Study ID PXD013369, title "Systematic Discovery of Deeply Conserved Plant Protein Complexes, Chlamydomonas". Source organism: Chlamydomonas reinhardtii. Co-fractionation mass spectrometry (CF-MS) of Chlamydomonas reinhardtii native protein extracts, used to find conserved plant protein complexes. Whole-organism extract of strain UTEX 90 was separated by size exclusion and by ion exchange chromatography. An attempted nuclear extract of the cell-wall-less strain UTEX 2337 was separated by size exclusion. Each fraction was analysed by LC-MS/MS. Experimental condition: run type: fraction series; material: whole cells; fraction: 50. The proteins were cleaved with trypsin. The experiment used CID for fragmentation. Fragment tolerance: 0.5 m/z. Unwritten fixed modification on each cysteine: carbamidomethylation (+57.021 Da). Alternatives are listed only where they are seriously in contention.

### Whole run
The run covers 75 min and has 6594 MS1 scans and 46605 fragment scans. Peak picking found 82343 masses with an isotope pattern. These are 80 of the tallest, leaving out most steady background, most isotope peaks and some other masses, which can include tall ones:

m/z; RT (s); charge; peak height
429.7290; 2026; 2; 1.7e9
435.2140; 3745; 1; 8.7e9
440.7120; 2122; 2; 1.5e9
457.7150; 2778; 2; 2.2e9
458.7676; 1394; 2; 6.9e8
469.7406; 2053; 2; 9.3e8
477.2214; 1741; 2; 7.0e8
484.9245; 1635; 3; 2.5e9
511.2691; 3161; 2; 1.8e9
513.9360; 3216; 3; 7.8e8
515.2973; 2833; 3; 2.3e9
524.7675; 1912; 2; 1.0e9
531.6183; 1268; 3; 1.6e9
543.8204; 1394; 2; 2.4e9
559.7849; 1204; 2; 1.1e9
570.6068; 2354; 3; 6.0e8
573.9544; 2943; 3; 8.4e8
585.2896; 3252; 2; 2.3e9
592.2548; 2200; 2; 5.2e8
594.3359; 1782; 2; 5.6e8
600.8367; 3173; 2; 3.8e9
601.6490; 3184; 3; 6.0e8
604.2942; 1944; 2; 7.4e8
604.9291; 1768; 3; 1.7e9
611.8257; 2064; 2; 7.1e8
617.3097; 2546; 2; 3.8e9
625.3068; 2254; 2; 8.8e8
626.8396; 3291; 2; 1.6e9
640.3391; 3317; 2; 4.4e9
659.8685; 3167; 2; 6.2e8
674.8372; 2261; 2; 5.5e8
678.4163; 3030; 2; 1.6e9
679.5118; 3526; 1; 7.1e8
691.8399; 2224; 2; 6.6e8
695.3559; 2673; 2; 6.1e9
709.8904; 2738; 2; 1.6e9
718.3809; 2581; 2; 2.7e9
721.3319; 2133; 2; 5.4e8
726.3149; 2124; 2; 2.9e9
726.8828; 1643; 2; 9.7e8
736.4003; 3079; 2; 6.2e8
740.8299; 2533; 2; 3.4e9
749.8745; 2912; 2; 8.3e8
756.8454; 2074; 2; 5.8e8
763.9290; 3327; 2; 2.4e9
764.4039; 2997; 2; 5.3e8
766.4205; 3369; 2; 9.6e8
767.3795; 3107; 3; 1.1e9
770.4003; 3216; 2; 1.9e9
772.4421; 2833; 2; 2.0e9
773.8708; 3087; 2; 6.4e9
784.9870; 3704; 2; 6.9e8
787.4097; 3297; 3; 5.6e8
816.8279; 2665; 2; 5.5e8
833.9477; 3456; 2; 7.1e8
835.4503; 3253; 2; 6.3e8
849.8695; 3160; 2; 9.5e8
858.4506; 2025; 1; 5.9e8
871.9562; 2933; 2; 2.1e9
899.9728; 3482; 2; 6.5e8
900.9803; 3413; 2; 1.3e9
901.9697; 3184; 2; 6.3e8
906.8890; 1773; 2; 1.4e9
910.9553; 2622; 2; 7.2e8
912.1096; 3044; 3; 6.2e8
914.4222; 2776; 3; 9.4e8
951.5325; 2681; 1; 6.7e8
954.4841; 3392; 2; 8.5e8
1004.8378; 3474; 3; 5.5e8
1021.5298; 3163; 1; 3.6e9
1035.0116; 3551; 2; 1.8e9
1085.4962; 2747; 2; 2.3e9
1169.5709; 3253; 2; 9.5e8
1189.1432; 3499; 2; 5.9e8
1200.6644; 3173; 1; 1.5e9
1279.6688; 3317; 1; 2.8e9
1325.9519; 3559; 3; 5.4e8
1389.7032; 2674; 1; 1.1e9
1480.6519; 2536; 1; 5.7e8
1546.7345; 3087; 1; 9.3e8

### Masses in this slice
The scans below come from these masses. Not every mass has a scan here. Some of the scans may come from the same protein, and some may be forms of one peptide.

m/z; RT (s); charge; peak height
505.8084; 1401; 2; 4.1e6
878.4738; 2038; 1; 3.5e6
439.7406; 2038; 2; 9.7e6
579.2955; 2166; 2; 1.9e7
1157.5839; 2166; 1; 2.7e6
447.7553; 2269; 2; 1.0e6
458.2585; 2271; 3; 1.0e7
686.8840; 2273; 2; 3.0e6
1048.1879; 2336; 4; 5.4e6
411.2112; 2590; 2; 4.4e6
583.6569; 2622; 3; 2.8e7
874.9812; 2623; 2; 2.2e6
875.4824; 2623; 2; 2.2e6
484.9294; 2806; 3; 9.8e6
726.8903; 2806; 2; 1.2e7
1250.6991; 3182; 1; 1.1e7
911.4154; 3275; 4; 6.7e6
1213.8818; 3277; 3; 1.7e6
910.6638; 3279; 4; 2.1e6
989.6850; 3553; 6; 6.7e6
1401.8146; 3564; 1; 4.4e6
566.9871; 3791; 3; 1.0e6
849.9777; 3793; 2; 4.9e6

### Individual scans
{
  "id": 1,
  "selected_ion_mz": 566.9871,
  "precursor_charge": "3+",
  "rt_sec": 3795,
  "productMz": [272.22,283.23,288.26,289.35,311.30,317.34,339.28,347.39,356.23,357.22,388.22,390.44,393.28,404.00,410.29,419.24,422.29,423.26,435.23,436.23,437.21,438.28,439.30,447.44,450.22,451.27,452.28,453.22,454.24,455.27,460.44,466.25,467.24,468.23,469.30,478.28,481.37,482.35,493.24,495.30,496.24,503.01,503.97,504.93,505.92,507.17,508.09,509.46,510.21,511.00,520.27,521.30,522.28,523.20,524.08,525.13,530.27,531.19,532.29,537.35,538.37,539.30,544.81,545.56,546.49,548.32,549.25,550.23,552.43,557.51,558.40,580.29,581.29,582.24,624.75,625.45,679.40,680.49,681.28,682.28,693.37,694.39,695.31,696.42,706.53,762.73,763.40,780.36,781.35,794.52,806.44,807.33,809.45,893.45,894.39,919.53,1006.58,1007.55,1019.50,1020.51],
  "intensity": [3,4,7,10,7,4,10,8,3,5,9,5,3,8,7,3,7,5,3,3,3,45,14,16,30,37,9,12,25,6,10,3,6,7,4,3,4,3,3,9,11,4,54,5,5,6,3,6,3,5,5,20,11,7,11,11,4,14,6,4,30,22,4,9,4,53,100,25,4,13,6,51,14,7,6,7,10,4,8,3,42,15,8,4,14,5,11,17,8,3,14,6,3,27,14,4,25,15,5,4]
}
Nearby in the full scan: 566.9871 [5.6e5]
Call: FYAAEVVLILEYLR
Chance of being right: 0.99
Competing matches: none
Peak labels: 288.26 is y2, 347.39 is y5++, 438.28 is b8-H2O++, 447.44 is b8++, 451.27 is y3, 452.28 is y3 isotope, 453.22 is b4, 460.44 is y7++, 503.97 is b9++, 580.29 is y4, 581.29 is y4 isotope, 681.28 is b6, 682.28 is b6 isotope, 693.37 is y5, 694.39 is y5 isotope, 706.53 is b12++, 763.40 is b13++, 780.36 is b7, 781.35 is b7 isotope, 806.44 is y6, 807.33 is y6 isotope, 893.45 is b8, 894.39 is b8 isotope, 919.53 is y7, 1006.58 is b9, 1007.55 is b9 isotope

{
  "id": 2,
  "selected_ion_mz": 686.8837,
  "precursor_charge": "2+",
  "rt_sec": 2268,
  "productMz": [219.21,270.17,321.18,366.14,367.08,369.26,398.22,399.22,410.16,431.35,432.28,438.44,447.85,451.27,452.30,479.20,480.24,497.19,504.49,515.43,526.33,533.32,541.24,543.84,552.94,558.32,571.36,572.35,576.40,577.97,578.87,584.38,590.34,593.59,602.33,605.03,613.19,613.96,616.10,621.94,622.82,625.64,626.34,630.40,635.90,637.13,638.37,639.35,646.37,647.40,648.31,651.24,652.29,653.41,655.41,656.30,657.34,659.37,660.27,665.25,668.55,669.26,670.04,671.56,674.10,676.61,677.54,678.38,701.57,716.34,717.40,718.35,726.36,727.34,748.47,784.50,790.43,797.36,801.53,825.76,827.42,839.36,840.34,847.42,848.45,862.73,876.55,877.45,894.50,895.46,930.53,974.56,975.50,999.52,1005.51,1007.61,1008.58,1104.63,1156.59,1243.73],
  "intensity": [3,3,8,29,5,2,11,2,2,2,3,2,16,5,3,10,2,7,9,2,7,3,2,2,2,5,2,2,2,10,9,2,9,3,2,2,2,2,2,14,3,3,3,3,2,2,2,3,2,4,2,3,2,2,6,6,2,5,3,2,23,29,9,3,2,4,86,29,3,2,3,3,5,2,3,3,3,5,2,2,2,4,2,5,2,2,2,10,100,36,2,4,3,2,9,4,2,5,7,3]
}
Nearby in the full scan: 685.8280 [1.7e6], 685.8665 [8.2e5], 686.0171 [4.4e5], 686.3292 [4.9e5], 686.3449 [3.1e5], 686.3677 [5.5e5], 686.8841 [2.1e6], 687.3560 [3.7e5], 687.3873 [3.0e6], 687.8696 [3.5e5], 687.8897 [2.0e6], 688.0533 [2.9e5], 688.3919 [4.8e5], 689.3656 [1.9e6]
Call: AFFLPAAEKPPGK
Chance of being right: 0.99
Competing matches: none
Peak labels: 219.21 is b2, 366.14 is b3, 367.08 is b3 isotope, 398.22 is y4, 399.22 is y4 isotope, 447.85 is y9++, 451.27 is a4, 479.20 is b4, 480.24 is b4 isotope, 504.49 is y10++, 526.33 is y5, 558.32 is b5-H2O, 576.40 is b5, 577.97 is y11++, 647.40 is b6, 648.31 is b6 isotope, 655.41 is y6, 677.54 is parent-H2O++, 726.36 is y7, 727.34 is y7 isotope, 797.36 is y8, 847.42 is b8, 848.45 is b8 isotope, 877.45 is y9-NH3, 894.50 is y9, 895.46 is y9 isotope, 1007.61 is y10, 1008.58 is y10 isotope

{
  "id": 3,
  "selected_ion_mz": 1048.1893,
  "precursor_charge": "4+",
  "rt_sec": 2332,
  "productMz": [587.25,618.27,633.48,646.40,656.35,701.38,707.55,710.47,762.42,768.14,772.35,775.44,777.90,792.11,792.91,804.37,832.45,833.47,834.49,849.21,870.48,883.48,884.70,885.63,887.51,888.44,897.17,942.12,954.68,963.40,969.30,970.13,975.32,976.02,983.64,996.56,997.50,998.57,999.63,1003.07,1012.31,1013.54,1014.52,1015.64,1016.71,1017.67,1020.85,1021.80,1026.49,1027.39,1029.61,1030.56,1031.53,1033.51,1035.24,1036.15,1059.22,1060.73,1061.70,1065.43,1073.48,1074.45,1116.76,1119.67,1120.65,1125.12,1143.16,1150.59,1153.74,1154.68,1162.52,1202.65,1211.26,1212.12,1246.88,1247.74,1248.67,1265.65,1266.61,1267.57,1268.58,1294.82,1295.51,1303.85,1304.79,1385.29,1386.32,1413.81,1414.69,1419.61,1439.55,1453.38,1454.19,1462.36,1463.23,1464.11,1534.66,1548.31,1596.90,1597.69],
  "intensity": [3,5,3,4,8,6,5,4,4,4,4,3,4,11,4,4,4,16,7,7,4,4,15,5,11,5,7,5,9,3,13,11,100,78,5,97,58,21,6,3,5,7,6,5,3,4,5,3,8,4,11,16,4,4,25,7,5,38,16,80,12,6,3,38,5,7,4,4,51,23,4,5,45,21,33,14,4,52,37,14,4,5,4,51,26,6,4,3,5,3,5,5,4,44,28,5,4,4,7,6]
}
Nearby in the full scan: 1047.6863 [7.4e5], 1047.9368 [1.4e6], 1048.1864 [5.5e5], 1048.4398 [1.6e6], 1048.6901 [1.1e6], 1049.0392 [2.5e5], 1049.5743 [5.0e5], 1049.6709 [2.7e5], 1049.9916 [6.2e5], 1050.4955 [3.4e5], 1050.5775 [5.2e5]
Call: ITDREFAYPGDPGYNADGEPDDEEGGEEEEEEAGGKEGK picked at isotope +2
Chance of being right: 0.95
Competing matches: none
Peak labels: 762.42 is b6, 775.44 is y8, 792.11 is b14++, 833.47 is b7, 834.49 is b7 isotope, 884.70 is b16++, 887.51 is y9-NH3, 888.44 is y9-NH3 isotope, 954.68 is y18++, 975.32 is y28+++, 996.56 is b8, 997.50 is b8 isotope, 1033.51 is y10, 1035.24 is b19++, 1060.73 is y20++, 1125.12 is y21++, 1150.59 is b10, 1153.74 is y22++, 1162.52 is y11, 1211.26 is y23++, 1246.88 is y24++, 1265.65 is b11, 1266.61 is b11 isotope, 1303.85 is y25++, 1419.61 is b13, 1462.36 is y28++, 1534.66 is y15, 1548.31 is y30++

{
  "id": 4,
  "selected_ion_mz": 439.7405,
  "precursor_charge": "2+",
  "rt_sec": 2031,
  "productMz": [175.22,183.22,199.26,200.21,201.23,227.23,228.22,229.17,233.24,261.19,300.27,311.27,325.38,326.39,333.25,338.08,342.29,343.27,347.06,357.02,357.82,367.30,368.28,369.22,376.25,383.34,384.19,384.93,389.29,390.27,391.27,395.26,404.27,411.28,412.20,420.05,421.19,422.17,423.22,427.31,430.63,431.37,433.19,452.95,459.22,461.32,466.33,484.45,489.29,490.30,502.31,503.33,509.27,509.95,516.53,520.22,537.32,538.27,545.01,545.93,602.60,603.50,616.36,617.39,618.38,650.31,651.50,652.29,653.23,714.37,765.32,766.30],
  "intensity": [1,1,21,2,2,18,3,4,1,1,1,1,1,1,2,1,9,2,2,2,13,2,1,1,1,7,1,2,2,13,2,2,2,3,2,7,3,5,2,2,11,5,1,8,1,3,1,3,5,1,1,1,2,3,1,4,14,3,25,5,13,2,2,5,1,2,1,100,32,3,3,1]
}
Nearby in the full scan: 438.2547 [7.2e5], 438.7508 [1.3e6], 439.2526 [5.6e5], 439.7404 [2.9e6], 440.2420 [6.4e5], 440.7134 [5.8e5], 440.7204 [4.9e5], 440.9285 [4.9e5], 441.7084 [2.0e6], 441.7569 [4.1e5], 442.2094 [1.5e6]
Call: LIDFGSAR
Chance of being right: 0.99
Competing matches: none
Peak labels: 199.26 is a2, 227.23 is b2, 229.17 is y2-NH3, 342.29 is b3, 383.34 is y7++, 390.27 is y4, 391.27 is y4 isotope, 430.63 is parent-H2O++, 461.32 is a4, 489.29 is b4, 490.30 is b4 isotope, 520.22 is y5-NH3, 537.32 is y5, 538.27 is y5 isotope, 652.29 is y6, 653.23 is y6 isotope, 765.32 is y7, 766.30 is y7 isotope

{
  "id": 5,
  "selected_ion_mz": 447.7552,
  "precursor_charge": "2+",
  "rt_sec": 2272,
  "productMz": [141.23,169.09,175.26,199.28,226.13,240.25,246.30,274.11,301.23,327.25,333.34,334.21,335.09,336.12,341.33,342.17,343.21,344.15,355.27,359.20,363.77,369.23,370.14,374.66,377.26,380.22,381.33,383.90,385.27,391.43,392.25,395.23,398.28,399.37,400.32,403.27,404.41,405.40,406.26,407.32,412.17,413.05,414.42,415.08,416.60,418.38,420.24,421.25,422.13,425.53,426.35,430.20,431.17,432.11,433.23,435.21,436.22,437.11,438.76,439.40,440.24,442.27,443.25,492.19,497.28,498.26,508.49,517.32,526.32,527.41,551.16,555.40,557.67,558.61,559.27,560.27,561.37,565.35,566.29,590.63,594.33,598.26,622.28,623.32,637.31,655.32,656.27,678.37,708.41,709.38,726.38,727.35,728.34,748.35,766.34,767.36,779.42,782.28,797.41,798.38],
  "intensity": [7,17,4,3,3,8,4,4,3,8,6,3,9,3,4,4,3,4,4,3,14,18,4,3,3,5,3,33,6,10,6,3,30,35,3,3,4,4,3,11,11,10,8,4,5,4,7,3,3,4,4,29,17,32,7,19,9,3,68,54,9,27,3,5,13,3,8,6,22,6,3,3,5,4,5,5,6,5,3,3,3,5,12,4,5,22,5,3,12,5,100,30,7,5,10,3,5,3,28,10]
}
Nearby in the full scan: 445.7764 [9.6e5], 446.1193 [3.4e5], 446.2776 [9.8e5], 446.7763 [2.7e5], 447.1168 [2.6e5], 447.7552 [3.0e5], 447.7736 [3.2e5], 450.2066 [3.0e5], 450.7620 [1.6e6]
Compared with scan 2, this peptide measures about 478.26 Da lighter. The peaks in common include scan 2's y4, y5, y6, y7 and y8. Moved by the same mass: scan 2's b6 to 169.09 (b2 here), b8 to 369.23 (b4 here).
Call: PAAEKPPGK
Chance of being right: 0.99
Competing matches: none
Peak labels: 169.09 is b2, 301.23 is y3, 363.77 is y7++, 369.23 is b4, 370.14 is b4 isotope, 398.28 is y4, 399.37 is y8++, 438.76 is parent-H2O++, 497.28 is b5, 498.26 is b5 isotope, 526.32 is y5, 527.41 is y5 isotope, 594.33 is b6, 637.31 is y6-H2O, 655.32 is y6, 656.27 is y6 isotope, 708.41 is y7-H2O, 726.38 is y7, 727.35 is y7 isotope, 748.35 is b8, 779.42 is y8-H2O, 797.41 is y8, 798.38 is y8 isotope

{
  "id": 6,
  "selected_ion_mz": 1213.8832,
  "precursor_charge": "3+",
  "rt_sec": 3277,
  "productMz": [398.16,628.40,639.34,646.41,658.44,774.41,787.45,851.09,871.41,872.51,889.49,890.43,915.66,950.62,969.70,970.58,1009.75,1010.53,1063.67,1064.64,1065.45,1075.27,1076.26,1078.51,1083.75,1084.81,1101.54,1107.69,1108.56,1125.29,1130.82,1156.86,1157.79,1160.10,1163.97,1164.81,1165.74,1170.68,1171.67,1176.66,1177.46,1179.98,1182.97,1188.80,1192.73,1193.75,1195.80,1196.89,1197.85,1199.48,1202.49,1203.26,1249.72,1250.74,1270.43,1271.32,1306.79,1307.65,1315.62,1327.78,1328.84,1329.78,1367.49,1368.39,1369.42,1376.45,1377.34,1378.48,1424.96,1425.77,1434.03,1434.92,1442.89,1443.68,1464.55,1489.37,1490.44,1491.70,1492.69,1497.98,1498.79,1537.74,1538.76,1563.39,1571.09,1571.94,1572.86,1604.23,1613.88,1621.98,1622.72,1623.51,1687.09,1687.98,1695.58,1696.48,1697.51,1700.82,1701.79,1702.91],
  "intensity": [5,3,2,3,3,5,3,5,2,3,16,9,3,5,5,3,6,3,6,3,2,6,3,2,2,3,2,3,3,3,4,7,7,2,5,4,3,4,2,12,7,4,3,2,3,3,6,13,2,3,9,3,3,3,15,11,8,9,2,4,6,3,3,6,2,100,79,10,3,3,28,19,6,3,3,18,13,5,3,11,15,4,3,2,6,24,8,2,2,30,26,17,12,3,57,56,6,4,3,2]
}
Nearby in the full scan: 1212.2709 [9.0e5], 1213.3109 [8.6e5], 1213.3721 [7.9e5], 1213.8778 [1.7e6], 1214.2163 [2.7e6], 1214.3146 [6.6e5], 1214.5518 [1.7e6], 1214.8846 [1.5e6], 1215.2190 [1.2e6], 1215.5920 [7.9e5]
Call: LHFTFQDPDNLYMGMEYCAGGELYEQINKR
Chance of being right: 0.99
Competing matches: none
Peak labels: 398.16 is b3, 628.40 is b5-H2O, 646.41 is b5, 658.44 is y5, 774.41 is b6, 787.45 is y6, 871.41 is b7-H2O, 889.49 is b7, 890.43 is b7 isotope, 915.66 is y15++, 950.62 is y7, 1063.67 is y8, 1064.64 is y8 isotope, 1101.54 is b9, 1176.66 is y29+++, 1192.73 is y9, 1193.75 is y9 isotope, 1249.72 is y10, 1250.74 is y10 isotope, 1270.43 is y21++, 1306.79 is y11, 1327.78 is y22++, 1376.45 is y23++, 1434.03 is y24++, 1497.98 is y25++, 1537.74 is y13, 1538.76 is y13 isotope, 1621.98 is y27++, 1622.72 is b13, 1695.58 is y28++, 1700.82 is y14, 1701.79 is y14 isotope

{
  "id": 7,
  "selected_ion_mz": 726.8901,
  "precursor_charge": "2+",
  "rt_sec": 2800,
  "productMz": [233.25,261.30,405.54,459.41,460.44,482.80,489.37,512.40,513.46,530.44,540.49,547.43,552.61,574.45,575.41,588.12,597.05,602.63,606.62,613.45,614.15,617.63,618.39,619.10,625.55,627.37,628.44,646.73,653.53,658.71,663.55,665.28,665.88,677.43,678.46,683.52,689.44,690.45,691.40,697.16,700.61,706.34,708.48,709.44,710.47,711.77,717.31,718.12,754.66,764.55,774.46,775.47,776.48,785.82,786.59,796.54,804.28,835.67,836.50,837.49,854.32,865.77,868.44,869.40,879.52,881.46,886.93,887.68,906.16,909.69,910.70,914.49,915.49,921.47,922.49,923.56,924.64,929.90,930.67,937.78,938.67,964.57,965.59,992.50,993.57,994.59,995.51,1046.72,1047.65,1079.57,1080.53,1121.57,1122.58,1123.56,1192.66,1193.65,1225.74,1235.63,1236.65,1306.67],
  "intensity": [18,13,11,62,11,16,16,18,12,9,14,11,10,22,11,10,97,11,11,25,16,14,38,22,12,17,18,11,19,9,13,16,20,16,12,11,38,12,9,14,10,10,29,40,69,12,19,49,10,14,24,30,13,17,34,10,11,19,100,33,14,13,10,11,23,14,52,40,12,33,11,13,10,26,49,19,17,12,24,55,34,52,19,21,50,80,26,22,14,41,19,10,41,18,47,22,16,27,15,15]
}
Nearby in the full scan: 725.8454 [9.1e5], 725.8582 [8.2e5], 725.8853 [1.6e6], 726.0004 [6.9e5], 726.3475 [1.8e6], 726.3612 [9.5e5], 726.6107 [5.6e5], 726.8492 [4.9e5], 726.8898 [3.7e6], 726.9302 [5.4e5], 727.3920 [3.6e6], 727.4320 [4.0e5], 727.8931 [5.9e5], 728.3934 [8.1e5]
Call: FILDKFDDAGIAK
Chance of being right: 0.99
Competing matches: none
Peak labels: 233.25 is a2, 261.30 is b2, 459.41 is y5, 460.44 is y5 isotope, 482.80 is y9++, 489.37 is b4, 540.49 is y10++, 574.45 is y6, 575.41 is y6 isotope, 597.05 is y11++, 618.39 is b11++, 653.53 is y12++, 689.44 is y7, 690.45 is y7 isotope, 718.12 is parent-H2O++, 764.55 is b6, 836.50 is y8, 837.49 is y8 isotope, 879.52 is b7, 964.57 is y9, 965.59 is y9 isotope, 994.59 is b8, 995.51 is b8 isotope, 1079.57 is y10, 1080.53 is y10 isotope, 1122.58 is b10, 1123.56 is b10 isotope, 1192.66 is y11, 1193.65 is y11 isotope, 1235.63 is b11, 1236.65 is b11 isotope, 1306.67 is b12

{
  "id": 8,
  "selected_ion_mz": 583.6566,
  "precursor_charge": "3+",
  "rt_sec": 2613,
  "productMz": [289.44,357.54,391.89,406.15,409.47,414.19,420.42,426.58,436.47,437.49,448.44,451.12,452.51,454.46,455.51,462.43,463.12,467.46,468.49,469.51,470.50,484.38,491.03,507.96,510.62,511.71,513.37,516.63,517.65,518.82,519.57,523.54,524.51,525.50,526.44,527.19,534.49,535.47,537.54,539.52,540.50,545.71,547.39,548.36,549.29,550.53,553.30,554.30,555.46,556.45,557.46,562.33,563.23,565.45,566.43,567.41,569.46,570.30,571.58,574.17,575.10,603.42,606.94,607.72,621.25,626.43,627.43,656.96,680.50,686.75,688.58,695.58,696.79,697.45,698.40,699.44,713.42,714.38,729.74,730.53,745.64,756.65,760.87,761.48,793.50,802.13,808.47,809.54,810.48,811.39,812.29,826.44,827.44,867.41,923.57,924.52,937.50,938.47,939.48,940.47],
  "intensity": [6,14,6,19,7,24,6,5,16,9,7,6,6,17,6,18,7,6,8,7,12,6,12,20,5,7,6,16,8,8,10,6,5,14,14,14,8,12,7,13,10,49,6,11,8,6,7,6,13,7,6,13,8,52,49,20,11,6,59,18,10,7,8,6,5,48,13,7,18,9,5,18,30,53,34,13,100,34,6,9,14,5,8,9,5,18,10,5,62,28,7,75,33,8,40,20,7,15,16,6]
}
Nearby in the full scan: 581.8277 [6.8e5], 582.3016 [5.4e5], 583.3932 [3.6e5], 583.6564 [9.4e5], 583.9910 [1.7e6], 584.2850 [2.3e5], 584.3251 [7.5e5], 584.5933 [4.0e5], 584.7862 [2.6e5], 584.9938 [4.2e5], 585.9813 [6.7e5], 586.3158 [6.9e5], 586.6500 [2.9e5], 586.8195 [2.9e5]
Call: DLKPENLLLSGDGHLK
Chance of being right: 0.99
Competing matches: none
Peak labels: 454.46 is y4 or b4, 462.43 is b8++, 470.50 is y9++, 518.82 is b9++, 527.19 is y10++, 545.71 is y15+++, 562.33 is b10++, 569.46 is y5, 626.43 is y6, 627.43 is y6 isotope, 696.79 is y13++, 713.42 is y7, 714.38 is y7 isotope, 745.64 is b14++, 802.13 is b15++, 808.47 is y8-H2O or y15-H2O++, 810.48 is b7, 811.39 is b7 isotope, 826.44 is y8, 827.44 is y8 isotope, 923.57 is b8, 924.52 is b8 isotope, 939.48 is y9, 940.47 is y9 isotope

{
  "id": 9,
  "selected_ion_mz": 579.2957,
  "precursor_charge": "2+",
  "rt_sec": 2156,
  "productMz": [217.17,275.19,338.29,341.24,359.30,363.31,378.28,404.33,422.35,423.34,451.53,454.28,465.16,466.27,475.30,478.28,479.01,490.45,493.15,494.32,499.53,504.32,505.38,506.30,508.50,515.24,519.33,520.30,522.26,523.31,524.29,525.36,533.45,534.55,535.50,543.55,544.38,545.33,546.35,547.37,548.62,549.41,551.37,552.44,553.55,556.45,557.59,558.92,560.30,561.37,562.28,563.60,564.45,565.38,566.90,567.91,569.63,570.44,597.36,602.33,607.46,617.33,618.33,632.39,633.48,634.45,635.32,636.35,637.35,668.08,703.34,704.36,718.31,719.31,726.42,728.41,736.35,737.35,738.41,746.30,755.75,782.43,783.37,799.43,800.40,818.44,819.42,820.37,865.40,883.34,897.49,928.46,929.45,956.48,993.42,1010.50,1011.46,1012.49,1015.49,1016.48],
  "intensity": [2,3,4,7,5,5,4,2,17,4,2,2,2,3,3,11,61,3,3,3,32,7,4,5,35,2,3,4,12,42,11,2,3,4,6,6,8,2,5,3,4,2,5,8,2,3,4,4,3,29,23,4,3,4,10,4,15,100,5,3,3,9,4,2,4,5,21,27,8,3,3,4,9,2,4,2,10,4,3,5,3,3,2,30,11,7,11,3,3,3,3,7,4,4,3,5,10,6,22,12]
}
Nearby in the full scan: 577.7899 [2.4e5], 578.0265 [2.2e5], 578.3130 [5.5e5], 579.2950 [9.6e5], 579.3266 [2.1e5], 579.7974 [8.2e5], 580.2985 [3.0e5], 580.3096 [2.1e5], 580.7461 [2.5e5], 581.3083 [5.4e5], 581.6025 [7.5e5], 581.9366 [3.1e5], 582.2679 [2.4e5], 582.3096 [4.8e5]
Call: AASEYLTFQK
Chance of being right: 0.99
Competing matches: none
Peak labels: 275.19 is y2, 341.24 is b4-H2O, 422.35 is y3, 423.34 is y3 isotope, 499.53 is y8-H2O++, 506.30 is y4-NH3, 508.50 is y8++, 522.26 is b5, 523.31 is y4, 524.29 is y4 isotope, 570.44 is parent-H2O++, 617.33 is b6-H2O, 635.32 is b6, 636.35 is y5, 637.35 is y5 isotope, 718.31 is b7-H2O, 719.31 is b7-H2O isotope, 736.35 is b7, 737.35 is b7 isotope, 782.43 is y6-NH3, 799.43 is y6, 800.40 is y6 isotope, 865.40 is b8-H2O, 883.34 is b8, 928.46 is y7, 929.45 is y7 isotope, 993.42 is b9-H2O, 1011.46 is b9, 1012.49 is b9 isotope, 1015.49 is y8, 1016.48 is y8 isotope

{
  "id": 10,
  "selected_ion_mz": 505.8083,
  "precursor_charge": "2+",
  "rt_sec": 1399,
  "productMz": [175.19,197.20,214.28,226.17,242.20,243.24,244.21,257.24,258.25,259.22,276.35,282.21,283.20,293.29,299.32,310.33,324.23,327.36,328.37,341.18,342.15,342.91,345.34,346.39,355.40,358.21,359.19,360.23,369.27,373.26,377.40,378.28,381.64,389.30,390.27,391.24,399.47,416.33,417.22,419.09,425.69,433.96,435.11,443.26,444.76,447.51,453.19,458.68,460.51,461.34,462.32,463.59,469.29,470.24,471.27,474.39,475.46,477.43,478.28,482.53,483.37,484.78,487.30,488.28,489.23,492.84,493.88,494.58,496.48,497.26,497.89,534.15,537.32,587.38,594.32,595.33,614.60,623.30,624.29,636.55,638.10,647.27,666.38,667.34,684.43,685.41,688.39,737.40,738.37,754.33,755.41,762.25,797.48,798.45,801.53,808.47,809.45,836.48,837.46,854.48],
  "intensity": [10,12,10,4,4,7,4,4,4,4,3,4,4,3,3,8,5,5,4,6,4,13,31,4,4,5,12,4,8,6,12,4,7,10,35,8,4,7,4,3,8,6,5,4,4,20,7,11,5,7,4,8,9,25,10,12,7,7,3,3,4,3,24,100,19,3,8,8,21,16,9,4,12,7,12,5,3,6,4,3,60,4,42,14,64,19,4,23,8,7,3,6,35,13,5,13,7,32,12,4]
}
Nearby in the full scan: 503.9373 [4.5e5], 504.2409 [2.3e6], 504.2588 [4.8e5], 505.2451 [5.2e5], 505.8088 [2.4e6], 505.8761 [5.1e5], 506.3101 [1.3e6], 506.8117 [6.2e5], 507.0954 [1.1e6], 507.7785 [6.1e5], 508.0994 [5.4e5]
Call: GRLPLEAVR
Chance of being right: 0.99
Competing matches: none
Peak labels: 175.19 is y1, 342.91 is y6++, 345.34 is y3, 390.27 is y7-H2O++, 474.39 is y4, 537.32 is b5, 587.38 is y5, 666.38 is b6, 684.43 is y6, 685.41 is y6 isotope, 737.40 is b7, 738.37 is b7 isotope, 797.48 is y7, 798.45 is y7 isotope, 808.47 is a8, 836.48 is b8, 837.46 is b8 isotope

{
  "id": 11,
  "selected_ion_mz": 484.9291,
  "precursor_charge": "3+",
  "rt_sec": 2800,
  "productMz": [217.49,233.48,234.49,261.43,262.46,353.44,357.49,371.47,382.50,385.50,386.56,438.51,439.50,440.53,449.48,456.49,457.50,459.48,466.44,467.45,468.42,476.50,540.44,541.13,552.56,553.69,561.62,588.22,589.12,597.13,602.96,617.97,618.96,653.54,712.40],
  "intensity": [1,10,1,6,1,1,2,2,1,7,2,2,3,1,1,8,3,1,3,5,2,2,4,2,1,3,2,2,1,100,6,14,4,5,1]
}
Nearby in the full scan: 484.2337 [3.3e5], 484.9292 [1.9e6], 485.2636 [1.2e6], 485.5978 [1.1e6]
Same neutral mass as scan 7, at another charge and at about the same time. Recurring here: scan 7's b11++, y10++, y11++ and y12++.
Call: FILDKFDDAGIAK
Chance of being right: 0.99
Competing matches: none
Peak labels: 540.44 is y10++, 597.13 is y11++, 617.97 is b11++, 653.54 is y12++

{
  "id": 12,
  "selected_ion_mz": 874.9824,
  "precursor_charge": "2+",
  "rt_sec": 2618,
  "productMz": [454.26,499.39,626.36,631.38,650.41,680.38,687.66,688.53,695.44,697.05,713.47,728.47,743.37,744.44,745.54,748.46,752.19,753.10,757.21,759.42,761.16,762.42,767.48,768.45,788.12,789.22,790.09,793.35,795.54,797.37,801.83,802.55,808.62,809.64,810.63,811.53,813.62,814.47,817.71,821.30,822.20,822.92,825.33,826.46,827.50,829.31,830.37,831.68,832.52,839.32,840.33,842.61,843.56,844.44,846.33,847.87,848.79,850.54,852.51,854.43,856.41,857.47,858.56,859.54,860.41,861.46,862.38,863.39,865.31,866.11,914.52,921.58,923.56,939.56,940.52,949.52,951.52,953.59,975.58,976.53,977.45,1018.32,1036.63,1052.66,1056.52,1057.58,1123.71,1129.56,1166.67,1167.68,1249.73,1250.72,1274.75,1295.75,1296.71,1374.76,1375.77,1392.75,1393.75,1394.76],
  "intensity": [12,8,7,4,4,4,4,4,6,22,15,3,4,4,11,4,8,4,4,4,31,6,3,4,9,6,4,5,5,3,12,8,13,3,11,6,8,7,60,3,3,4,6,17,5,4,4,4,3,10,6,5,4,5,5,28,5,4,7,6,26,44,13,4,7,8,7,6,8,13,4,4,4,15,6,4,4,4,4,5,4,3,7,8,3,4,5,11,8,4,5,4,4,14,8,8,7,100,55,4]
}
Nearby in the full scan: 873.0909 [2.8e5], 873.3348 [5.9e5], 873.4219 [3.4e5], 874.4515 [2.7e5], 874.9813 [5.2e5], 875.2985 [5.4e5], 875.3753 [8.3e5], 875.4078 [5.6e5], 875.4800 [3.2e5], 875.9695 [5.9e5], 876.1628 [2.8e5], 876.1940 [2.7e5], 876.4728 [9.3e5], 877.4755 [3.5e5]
Same neutral mass as scan 8, at another charge and at about the same time. The peaks in common include scan 8's b7, b8, b14++, y6, y7, y8, y9 and y13++.
Call: DLKPENLLLSGDGHLK
Chance of being right: 0.99
Competing matches: none
Peak labels: 454.26 is y4 or b4, 626.36 is y6, 680.38 is b6-NH3, 697.05 is y13++, 713.47 is y7, 745.54 is b14++, 752.19 is y14-H2O++, 761.16 is y14++, 793.35 is b7-NH3, 808.62 is y15-H2O++, 810.63 is b7, 811.53 is b7 isotope, 817.71 is y15++, 826.46 is y8, 827.50 is y8 isotope, 866.11 is parent-H2O++, 921.58 is y9-H2O, 923.56 is b8, 939.56 is y9, 940.52 is y9 isotope, 1036.63 is b9, 1052.66 is y10, 1123.71 is b10, 1166.67 is y11, 1167.68 is y11 isotope, 1295.75 is y12 or b12, 1374.76 is y13-H2O, 1392.75 is y13, 1393.75 is y13 isotope

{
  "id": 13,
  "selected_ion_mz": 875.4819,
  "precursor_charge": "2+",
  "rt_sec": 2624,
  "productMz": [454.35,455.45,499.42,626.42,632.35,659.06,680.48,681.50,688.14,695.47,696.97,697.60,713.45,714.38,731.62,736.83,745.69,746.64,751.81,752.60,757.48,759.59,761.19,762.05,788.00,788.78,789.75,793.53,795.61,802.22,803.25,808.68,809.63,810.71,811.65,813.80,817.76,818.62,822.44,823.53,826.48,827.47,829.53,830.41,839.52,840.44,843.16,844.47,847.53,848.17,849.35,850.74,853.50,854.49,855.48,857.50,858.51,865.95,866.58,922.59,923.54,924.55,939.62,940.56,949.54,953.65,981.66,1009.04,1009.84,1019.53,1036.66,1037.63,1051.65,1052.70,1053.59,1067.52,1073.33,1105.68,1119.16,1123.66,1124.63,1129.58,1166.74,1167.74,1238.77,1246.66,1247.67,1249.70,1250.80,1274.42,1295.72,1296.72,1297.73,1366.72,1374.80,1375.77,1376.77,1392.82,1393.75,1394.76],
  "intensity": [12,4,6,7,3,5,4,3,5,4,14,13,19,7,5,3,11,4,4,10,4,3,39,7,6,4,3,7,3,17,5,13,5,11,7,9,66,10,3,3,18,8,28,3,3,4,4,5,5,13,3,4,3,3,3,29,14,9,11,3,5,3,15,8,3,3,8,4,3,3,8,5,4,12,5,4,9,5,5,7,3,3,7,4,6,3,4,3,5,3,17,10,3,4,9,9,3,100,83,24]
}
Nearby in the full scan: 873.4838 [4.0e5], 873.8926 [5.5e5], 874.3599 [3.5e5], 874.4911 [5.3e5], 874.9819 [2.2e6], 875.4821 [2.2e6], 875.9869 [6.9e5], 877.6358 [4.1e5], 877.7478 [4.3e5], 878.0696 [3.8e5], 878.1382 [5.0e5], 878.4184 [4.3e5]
Call: DLKPENLLLSGDGHLK picked at isotope +1
Chance of being right: 0.99
Competing matches: none
Peak labels: 454.35 is b4 or y4, 626.42 is y6, 680.48 is b6-NH3, 695.47 is y7-H2O, 696.97 is y13++, 713.45 is y7, 714.38 is y7 isotope, 745.69 is b14++, 761.19 is y14++, 793.53 is b7-NH3, 802.22 is b15++, 817.76 is y15++, 826.48 is y8, 827.47 is y8 isotope, 865.95 is parent-H2O++, 922.59 is y9-NH3, 923.54 is b8, 924.55 is b8 isotope, 939.62 is y9, 940.56 is y9 isotope, 1036.66 is b9, 1037.63 is b9 isotope, 1052.70 is y10, 1053.59 is y10 isotope, 1105.68 is b10-H2O, 1123.66 is b10, 1124.63 is b10 isotope, 1166.74 is y11, 1167.74 is y11 isotope, 1295.72 is y12 or b12, 1374.80 is y13-H2O, 1392.82 is y13, 1393.75 is y13 isotope

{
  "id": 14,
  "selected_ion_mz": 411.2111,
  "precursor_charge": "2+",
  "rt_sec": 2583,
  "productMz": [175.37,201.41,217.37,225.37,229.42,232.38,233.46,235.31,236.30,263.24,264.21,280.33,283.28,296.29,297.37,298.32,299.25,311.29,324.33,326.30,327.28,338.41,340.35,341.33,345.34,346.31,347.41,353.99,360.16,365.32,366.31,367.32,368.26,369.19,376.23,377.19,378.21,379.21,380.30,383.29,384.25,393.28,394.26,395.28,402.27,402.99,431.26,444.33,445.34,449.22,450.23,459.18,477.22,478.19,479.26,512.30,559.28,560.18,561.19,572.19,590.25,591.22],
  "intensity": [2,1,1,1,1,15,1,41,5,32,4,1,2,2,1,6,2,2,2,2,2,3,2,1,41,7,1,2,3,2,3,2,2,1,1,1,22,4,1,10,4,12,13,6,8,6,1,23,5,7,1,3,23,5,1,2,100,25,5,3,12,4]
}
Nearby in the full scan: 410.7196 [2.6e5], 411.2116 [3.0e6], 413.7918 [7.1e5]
Call: DFDVLGR
Chance of being right: 0.99
Competing matches: none
Peak labels: 232.38 is y2, 235.31 is a2, 263.24 is b2, 345.34 is y3, 360.16 is b3-H2O, 378.21 is b3, 379.21 is b3 isotope, 444.33 is y4, 445.34 is y4 isotope, 459.18 is b4-H2O, 477.22 is b4, 478.19 is b4 isotope, 559.28 is y5, 560.18 is y5 isotope, 590.25 is b5, 591.22 is b5 isotope

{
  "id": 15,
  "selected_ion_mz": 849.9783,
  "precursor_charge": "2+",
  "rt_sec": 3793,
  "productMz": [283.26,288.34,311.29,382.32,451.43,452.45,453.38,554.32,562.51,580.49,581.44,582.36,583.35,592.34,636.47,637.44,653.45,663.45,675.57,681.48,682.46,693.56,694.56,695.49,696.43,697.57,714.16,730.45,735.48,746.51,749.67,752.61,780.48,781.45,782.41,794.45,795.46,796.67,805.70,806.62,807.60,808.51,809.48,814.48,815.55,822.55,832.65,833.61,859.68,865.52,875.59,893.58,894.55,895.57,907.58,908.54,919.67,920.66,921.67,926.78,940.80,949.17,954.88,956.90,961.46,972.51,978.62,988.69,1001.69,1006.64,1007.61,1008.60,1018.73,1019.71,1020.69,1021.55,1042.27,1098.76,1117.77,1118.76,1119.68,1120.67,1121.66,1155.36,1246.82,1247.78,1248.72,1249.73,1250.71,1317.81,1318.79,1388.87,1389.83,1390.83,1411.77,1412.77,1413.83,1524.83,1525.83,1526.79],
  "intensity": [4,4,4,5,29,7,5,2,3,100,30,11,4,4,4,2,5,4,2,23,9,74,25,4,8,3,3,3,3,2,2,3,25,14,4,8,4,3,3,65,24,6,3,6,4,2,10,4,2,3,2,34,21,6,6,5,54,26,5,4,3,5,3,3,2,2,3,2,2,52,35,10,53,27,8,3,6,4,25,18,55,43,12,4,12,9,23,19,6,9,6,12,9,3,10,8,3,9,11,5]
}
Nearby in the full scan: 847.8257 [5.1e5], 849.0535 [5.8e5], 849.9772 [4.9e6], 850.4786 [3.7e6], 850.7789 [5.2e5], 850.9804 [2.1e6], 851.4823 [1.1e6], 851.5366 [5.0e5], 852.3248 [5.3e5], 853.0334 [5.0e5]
The same neutral mass as scan 1, at another charge and at about the same time. Shared peaks include that scan's b8, b9, y2, y3, y4, y5, y6 and y7.
Call: FYAAEVVLILEYLR
Chance of being right: 0.99
Competing matches: none
Peak labels: 283.26 is a2, 288.34 is y2, 311.29 is b2, 382.32 is b3, 451.43 is y3, 452.45 is y3 isotope, 554.32 is a5, 580.49 is y4, 581.44 is y4 isotope, 582.36 is b5, 583.35 is b5 isotope, 653.45 is a6, 663.45 is b6-H2O, 675.57 is y5-H2O, 681.48 is b6, 682.46 is b6 isotope, 693.56 is y5, 694.56 is y5 isotope, 780.48 is b7, 781.45 is b7 isotope, 806.62 is y6, 807.60 is y6 isotope, 875.59 is b8-H2O, 893.58 is b8, 894.55 is b8 isotope, 919.67 is y7, 920.66 is y7 isotope, 978.62 is a9, 988.69 is b9-H2O, 1001.69 is y8-NH3, 1006.64 is b9, 1007.61 is b9 isotope, 1018.73 is y8, 1019.71 is y8 isotope, 1117.77 is y9, 1118.76 is y9 isotope, 1119.68 is b10, 1120.67 is b10 isotope, 1246.82 is y10, 1247.78 is y10 isotope, 1248.72 is b11, 1249.73 is b11 isotope, 1317.81 is y11, 1318.79 is y11 isotope, 1388.87 is y12, 1389.83 is y12 isotope, 1411.77 is b12, 1412.77 is b12 isotope, 1524.83 is b13, 1525.83 is b13 isotope

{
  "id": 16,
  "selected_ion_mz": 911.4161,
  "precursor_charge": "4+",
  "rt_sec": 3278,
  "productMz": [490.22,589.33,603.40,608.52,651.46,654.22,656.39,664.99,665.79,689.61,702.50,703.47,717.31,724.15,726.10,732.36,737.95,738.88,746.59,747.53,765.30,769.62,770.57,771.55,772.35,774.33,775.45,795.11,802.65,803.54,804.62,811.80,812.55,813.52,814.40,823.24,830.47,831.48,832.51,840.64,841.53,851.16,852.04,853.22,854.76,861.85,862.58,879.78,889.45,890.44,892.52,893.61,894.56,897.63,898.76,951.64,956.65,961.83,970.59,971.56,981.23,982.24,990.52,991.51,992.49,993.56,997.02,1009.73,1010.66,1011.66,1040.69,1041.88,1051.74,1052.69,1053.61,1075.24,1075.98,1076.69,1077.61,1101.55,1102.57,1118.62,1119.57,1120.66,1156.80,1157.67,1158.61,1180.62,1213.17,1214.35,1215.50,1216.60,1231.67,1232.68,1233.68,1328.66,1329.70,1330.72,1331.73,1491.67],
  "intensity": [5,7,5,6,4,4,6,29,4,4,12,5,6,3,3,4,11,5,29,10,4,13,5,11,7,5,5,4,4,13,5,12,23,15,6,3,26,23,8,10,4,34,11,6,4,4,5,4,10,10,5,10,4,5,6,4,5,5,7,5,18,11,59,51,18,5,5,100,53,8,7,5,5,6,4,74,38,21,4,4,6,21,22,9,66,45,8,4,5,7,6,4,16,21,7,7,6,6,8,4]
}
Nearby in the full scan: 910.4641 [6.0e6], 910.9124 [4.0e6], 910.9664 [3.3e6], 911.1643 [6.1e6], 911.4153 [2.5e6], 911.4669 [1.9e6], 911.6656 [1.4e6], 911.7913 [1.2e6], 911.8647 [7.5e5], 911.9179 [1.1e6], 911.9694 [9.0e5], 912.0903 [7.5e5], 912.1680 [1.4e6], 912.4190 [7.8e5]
Call: LHFTFQDPDNLYMGMEYCAGGELYEQINKR picked at isotope +3
Chance of being right: 0.80
Competing matches: LHFTFQDPDNLYMGMEYCAGGELYEQIN[+0.9840]KR picked at isotope +2 0.05
Peak labels, taking the likeliest candidate: 664.99 is b11++, 746.59 is b12++, 769.62 is y13++ or y6-H2O, 771.55 is y19+++, 774.33 is b6, 811.80 is b13++, 840.64 is b14++, 851.16 is y14++, 889.45 is b7, 970.59 is b16++, 981.23 is y16++, 1009.73 is y17++, 1075.24 is y18++, 1101.55 is b9, 1156.80 is y19++, 1213.17 is y20++, 1231.67 is y10-H2O, 1232.68 is y10-NH3, 1233.68 is y10-NH3 isotope, 1328.66 is b11, 1329.70 is b11 isotope

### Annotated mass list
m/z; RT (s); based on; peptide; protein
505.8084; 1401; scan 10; GRLPLEAVR; non-specific serine/threonine protein kinase (A0A2K3D7A2)
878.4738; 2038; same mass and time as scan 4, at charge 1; LIDFGSAR; non-specific serine/threonine protein kinase (A0A2K3D7A2)
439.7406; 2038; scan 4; LIDFGSAR; non-specific serine/threonine protein kinase (A0A2K3D7A2)
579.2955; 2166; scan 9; AASEYLTFQK; non-specific serine/threonine protein kinase (A0A2K3D7A2)
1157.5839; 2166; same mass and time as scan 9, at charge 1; AASEYLTFQK; non-specific serine/threonine protein kinase (A0A2K3D7A2)
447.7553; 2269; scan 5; PAAEKPPGK; non-specific serine/threonine protein kinase (A0A2K3D7A2)
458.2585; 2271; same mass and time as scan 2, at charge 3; AFFLPAAEKPPGK; non-specific serine/threonine protein kinase (A0A2K3D7A2)
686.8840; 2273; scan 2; AFFLPAAEKPPGK; non-specific serine/threonine protein kinase (A0A2K3D7A2)
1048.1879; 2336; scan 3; ITDREFAYPGDPGYNADGEPDDEEGGEEEEEEAGGKEGK picked at isotope +2; non-specific serine/threonine protein kinase (A0A2K3D7A2)
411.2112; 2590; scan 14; DFDVLGR; non-specific serine/threonine protein kinase (A0A2K3D7A2)
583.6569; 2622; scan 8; DLKPENLLLSGDGHLK; non-specific serine/threonine protein kinase (A0A2K3D7A2)
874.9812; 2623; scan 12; DLKPENLLLSGDGHLK; non-specific serine/threonine protein kinase (A0A2K3D7A2)
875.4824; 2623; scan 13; DLKPENLLLSGDGHLK picked at isotope +1; non-specific serine/threonine protein kinase (A0A2K3D7A2)
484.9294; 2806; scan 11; FILDKFDDAGIAK; non-specific serine/threonine protein kinase (A0A2K3D7A2)
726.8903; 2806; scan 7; FILDKFDDAGIAK; non-specific serine/threonine protein kinase (A0A2K3D7A2)
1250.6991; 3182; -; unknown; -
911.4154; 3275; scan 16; LHFTFQDPDNLYMGMEYCAGGELYEQINKR picked at isotope +3 (uncertain); non-specific serine/threonine protein kinase (A0A2K3D7A2)
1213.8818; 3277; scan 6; LHFTFQDPDNLYMGMEYCAGGELYEQINKR; non-specific serine/threonine protein kinase (A0A2K3D7A2)
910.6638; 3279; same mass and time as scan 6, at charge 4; LHFTFQDPDNLYMGMEYCAGGELYEQINKR; non-specific serine/threonine protein kinase (A0A2K3D7A2)
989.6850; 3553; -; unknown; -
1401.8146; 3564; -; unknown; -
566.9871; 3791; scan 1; FYAAEVVLILEYLR; non-specific serine/threonine protein kinase (A0A2K3D7A2)
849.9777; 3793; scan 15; FYAAEVVLILEYLR; non-specific serine/threonine protein kinase (A0A2K3D7A2)

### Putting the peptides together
- Scans 1, 2, 3, 4, 5, 6, 7, 8, 9, 10, 11, 12, 13, 14, 15 and 16: 11 peptides of non-specific serine/threonine protein kinase (CHLRE_11g467568v5, A0A2K3D7A2). These scans cover residues 27-33, 78-143, 151-187 and 235-283 of its 425 residues.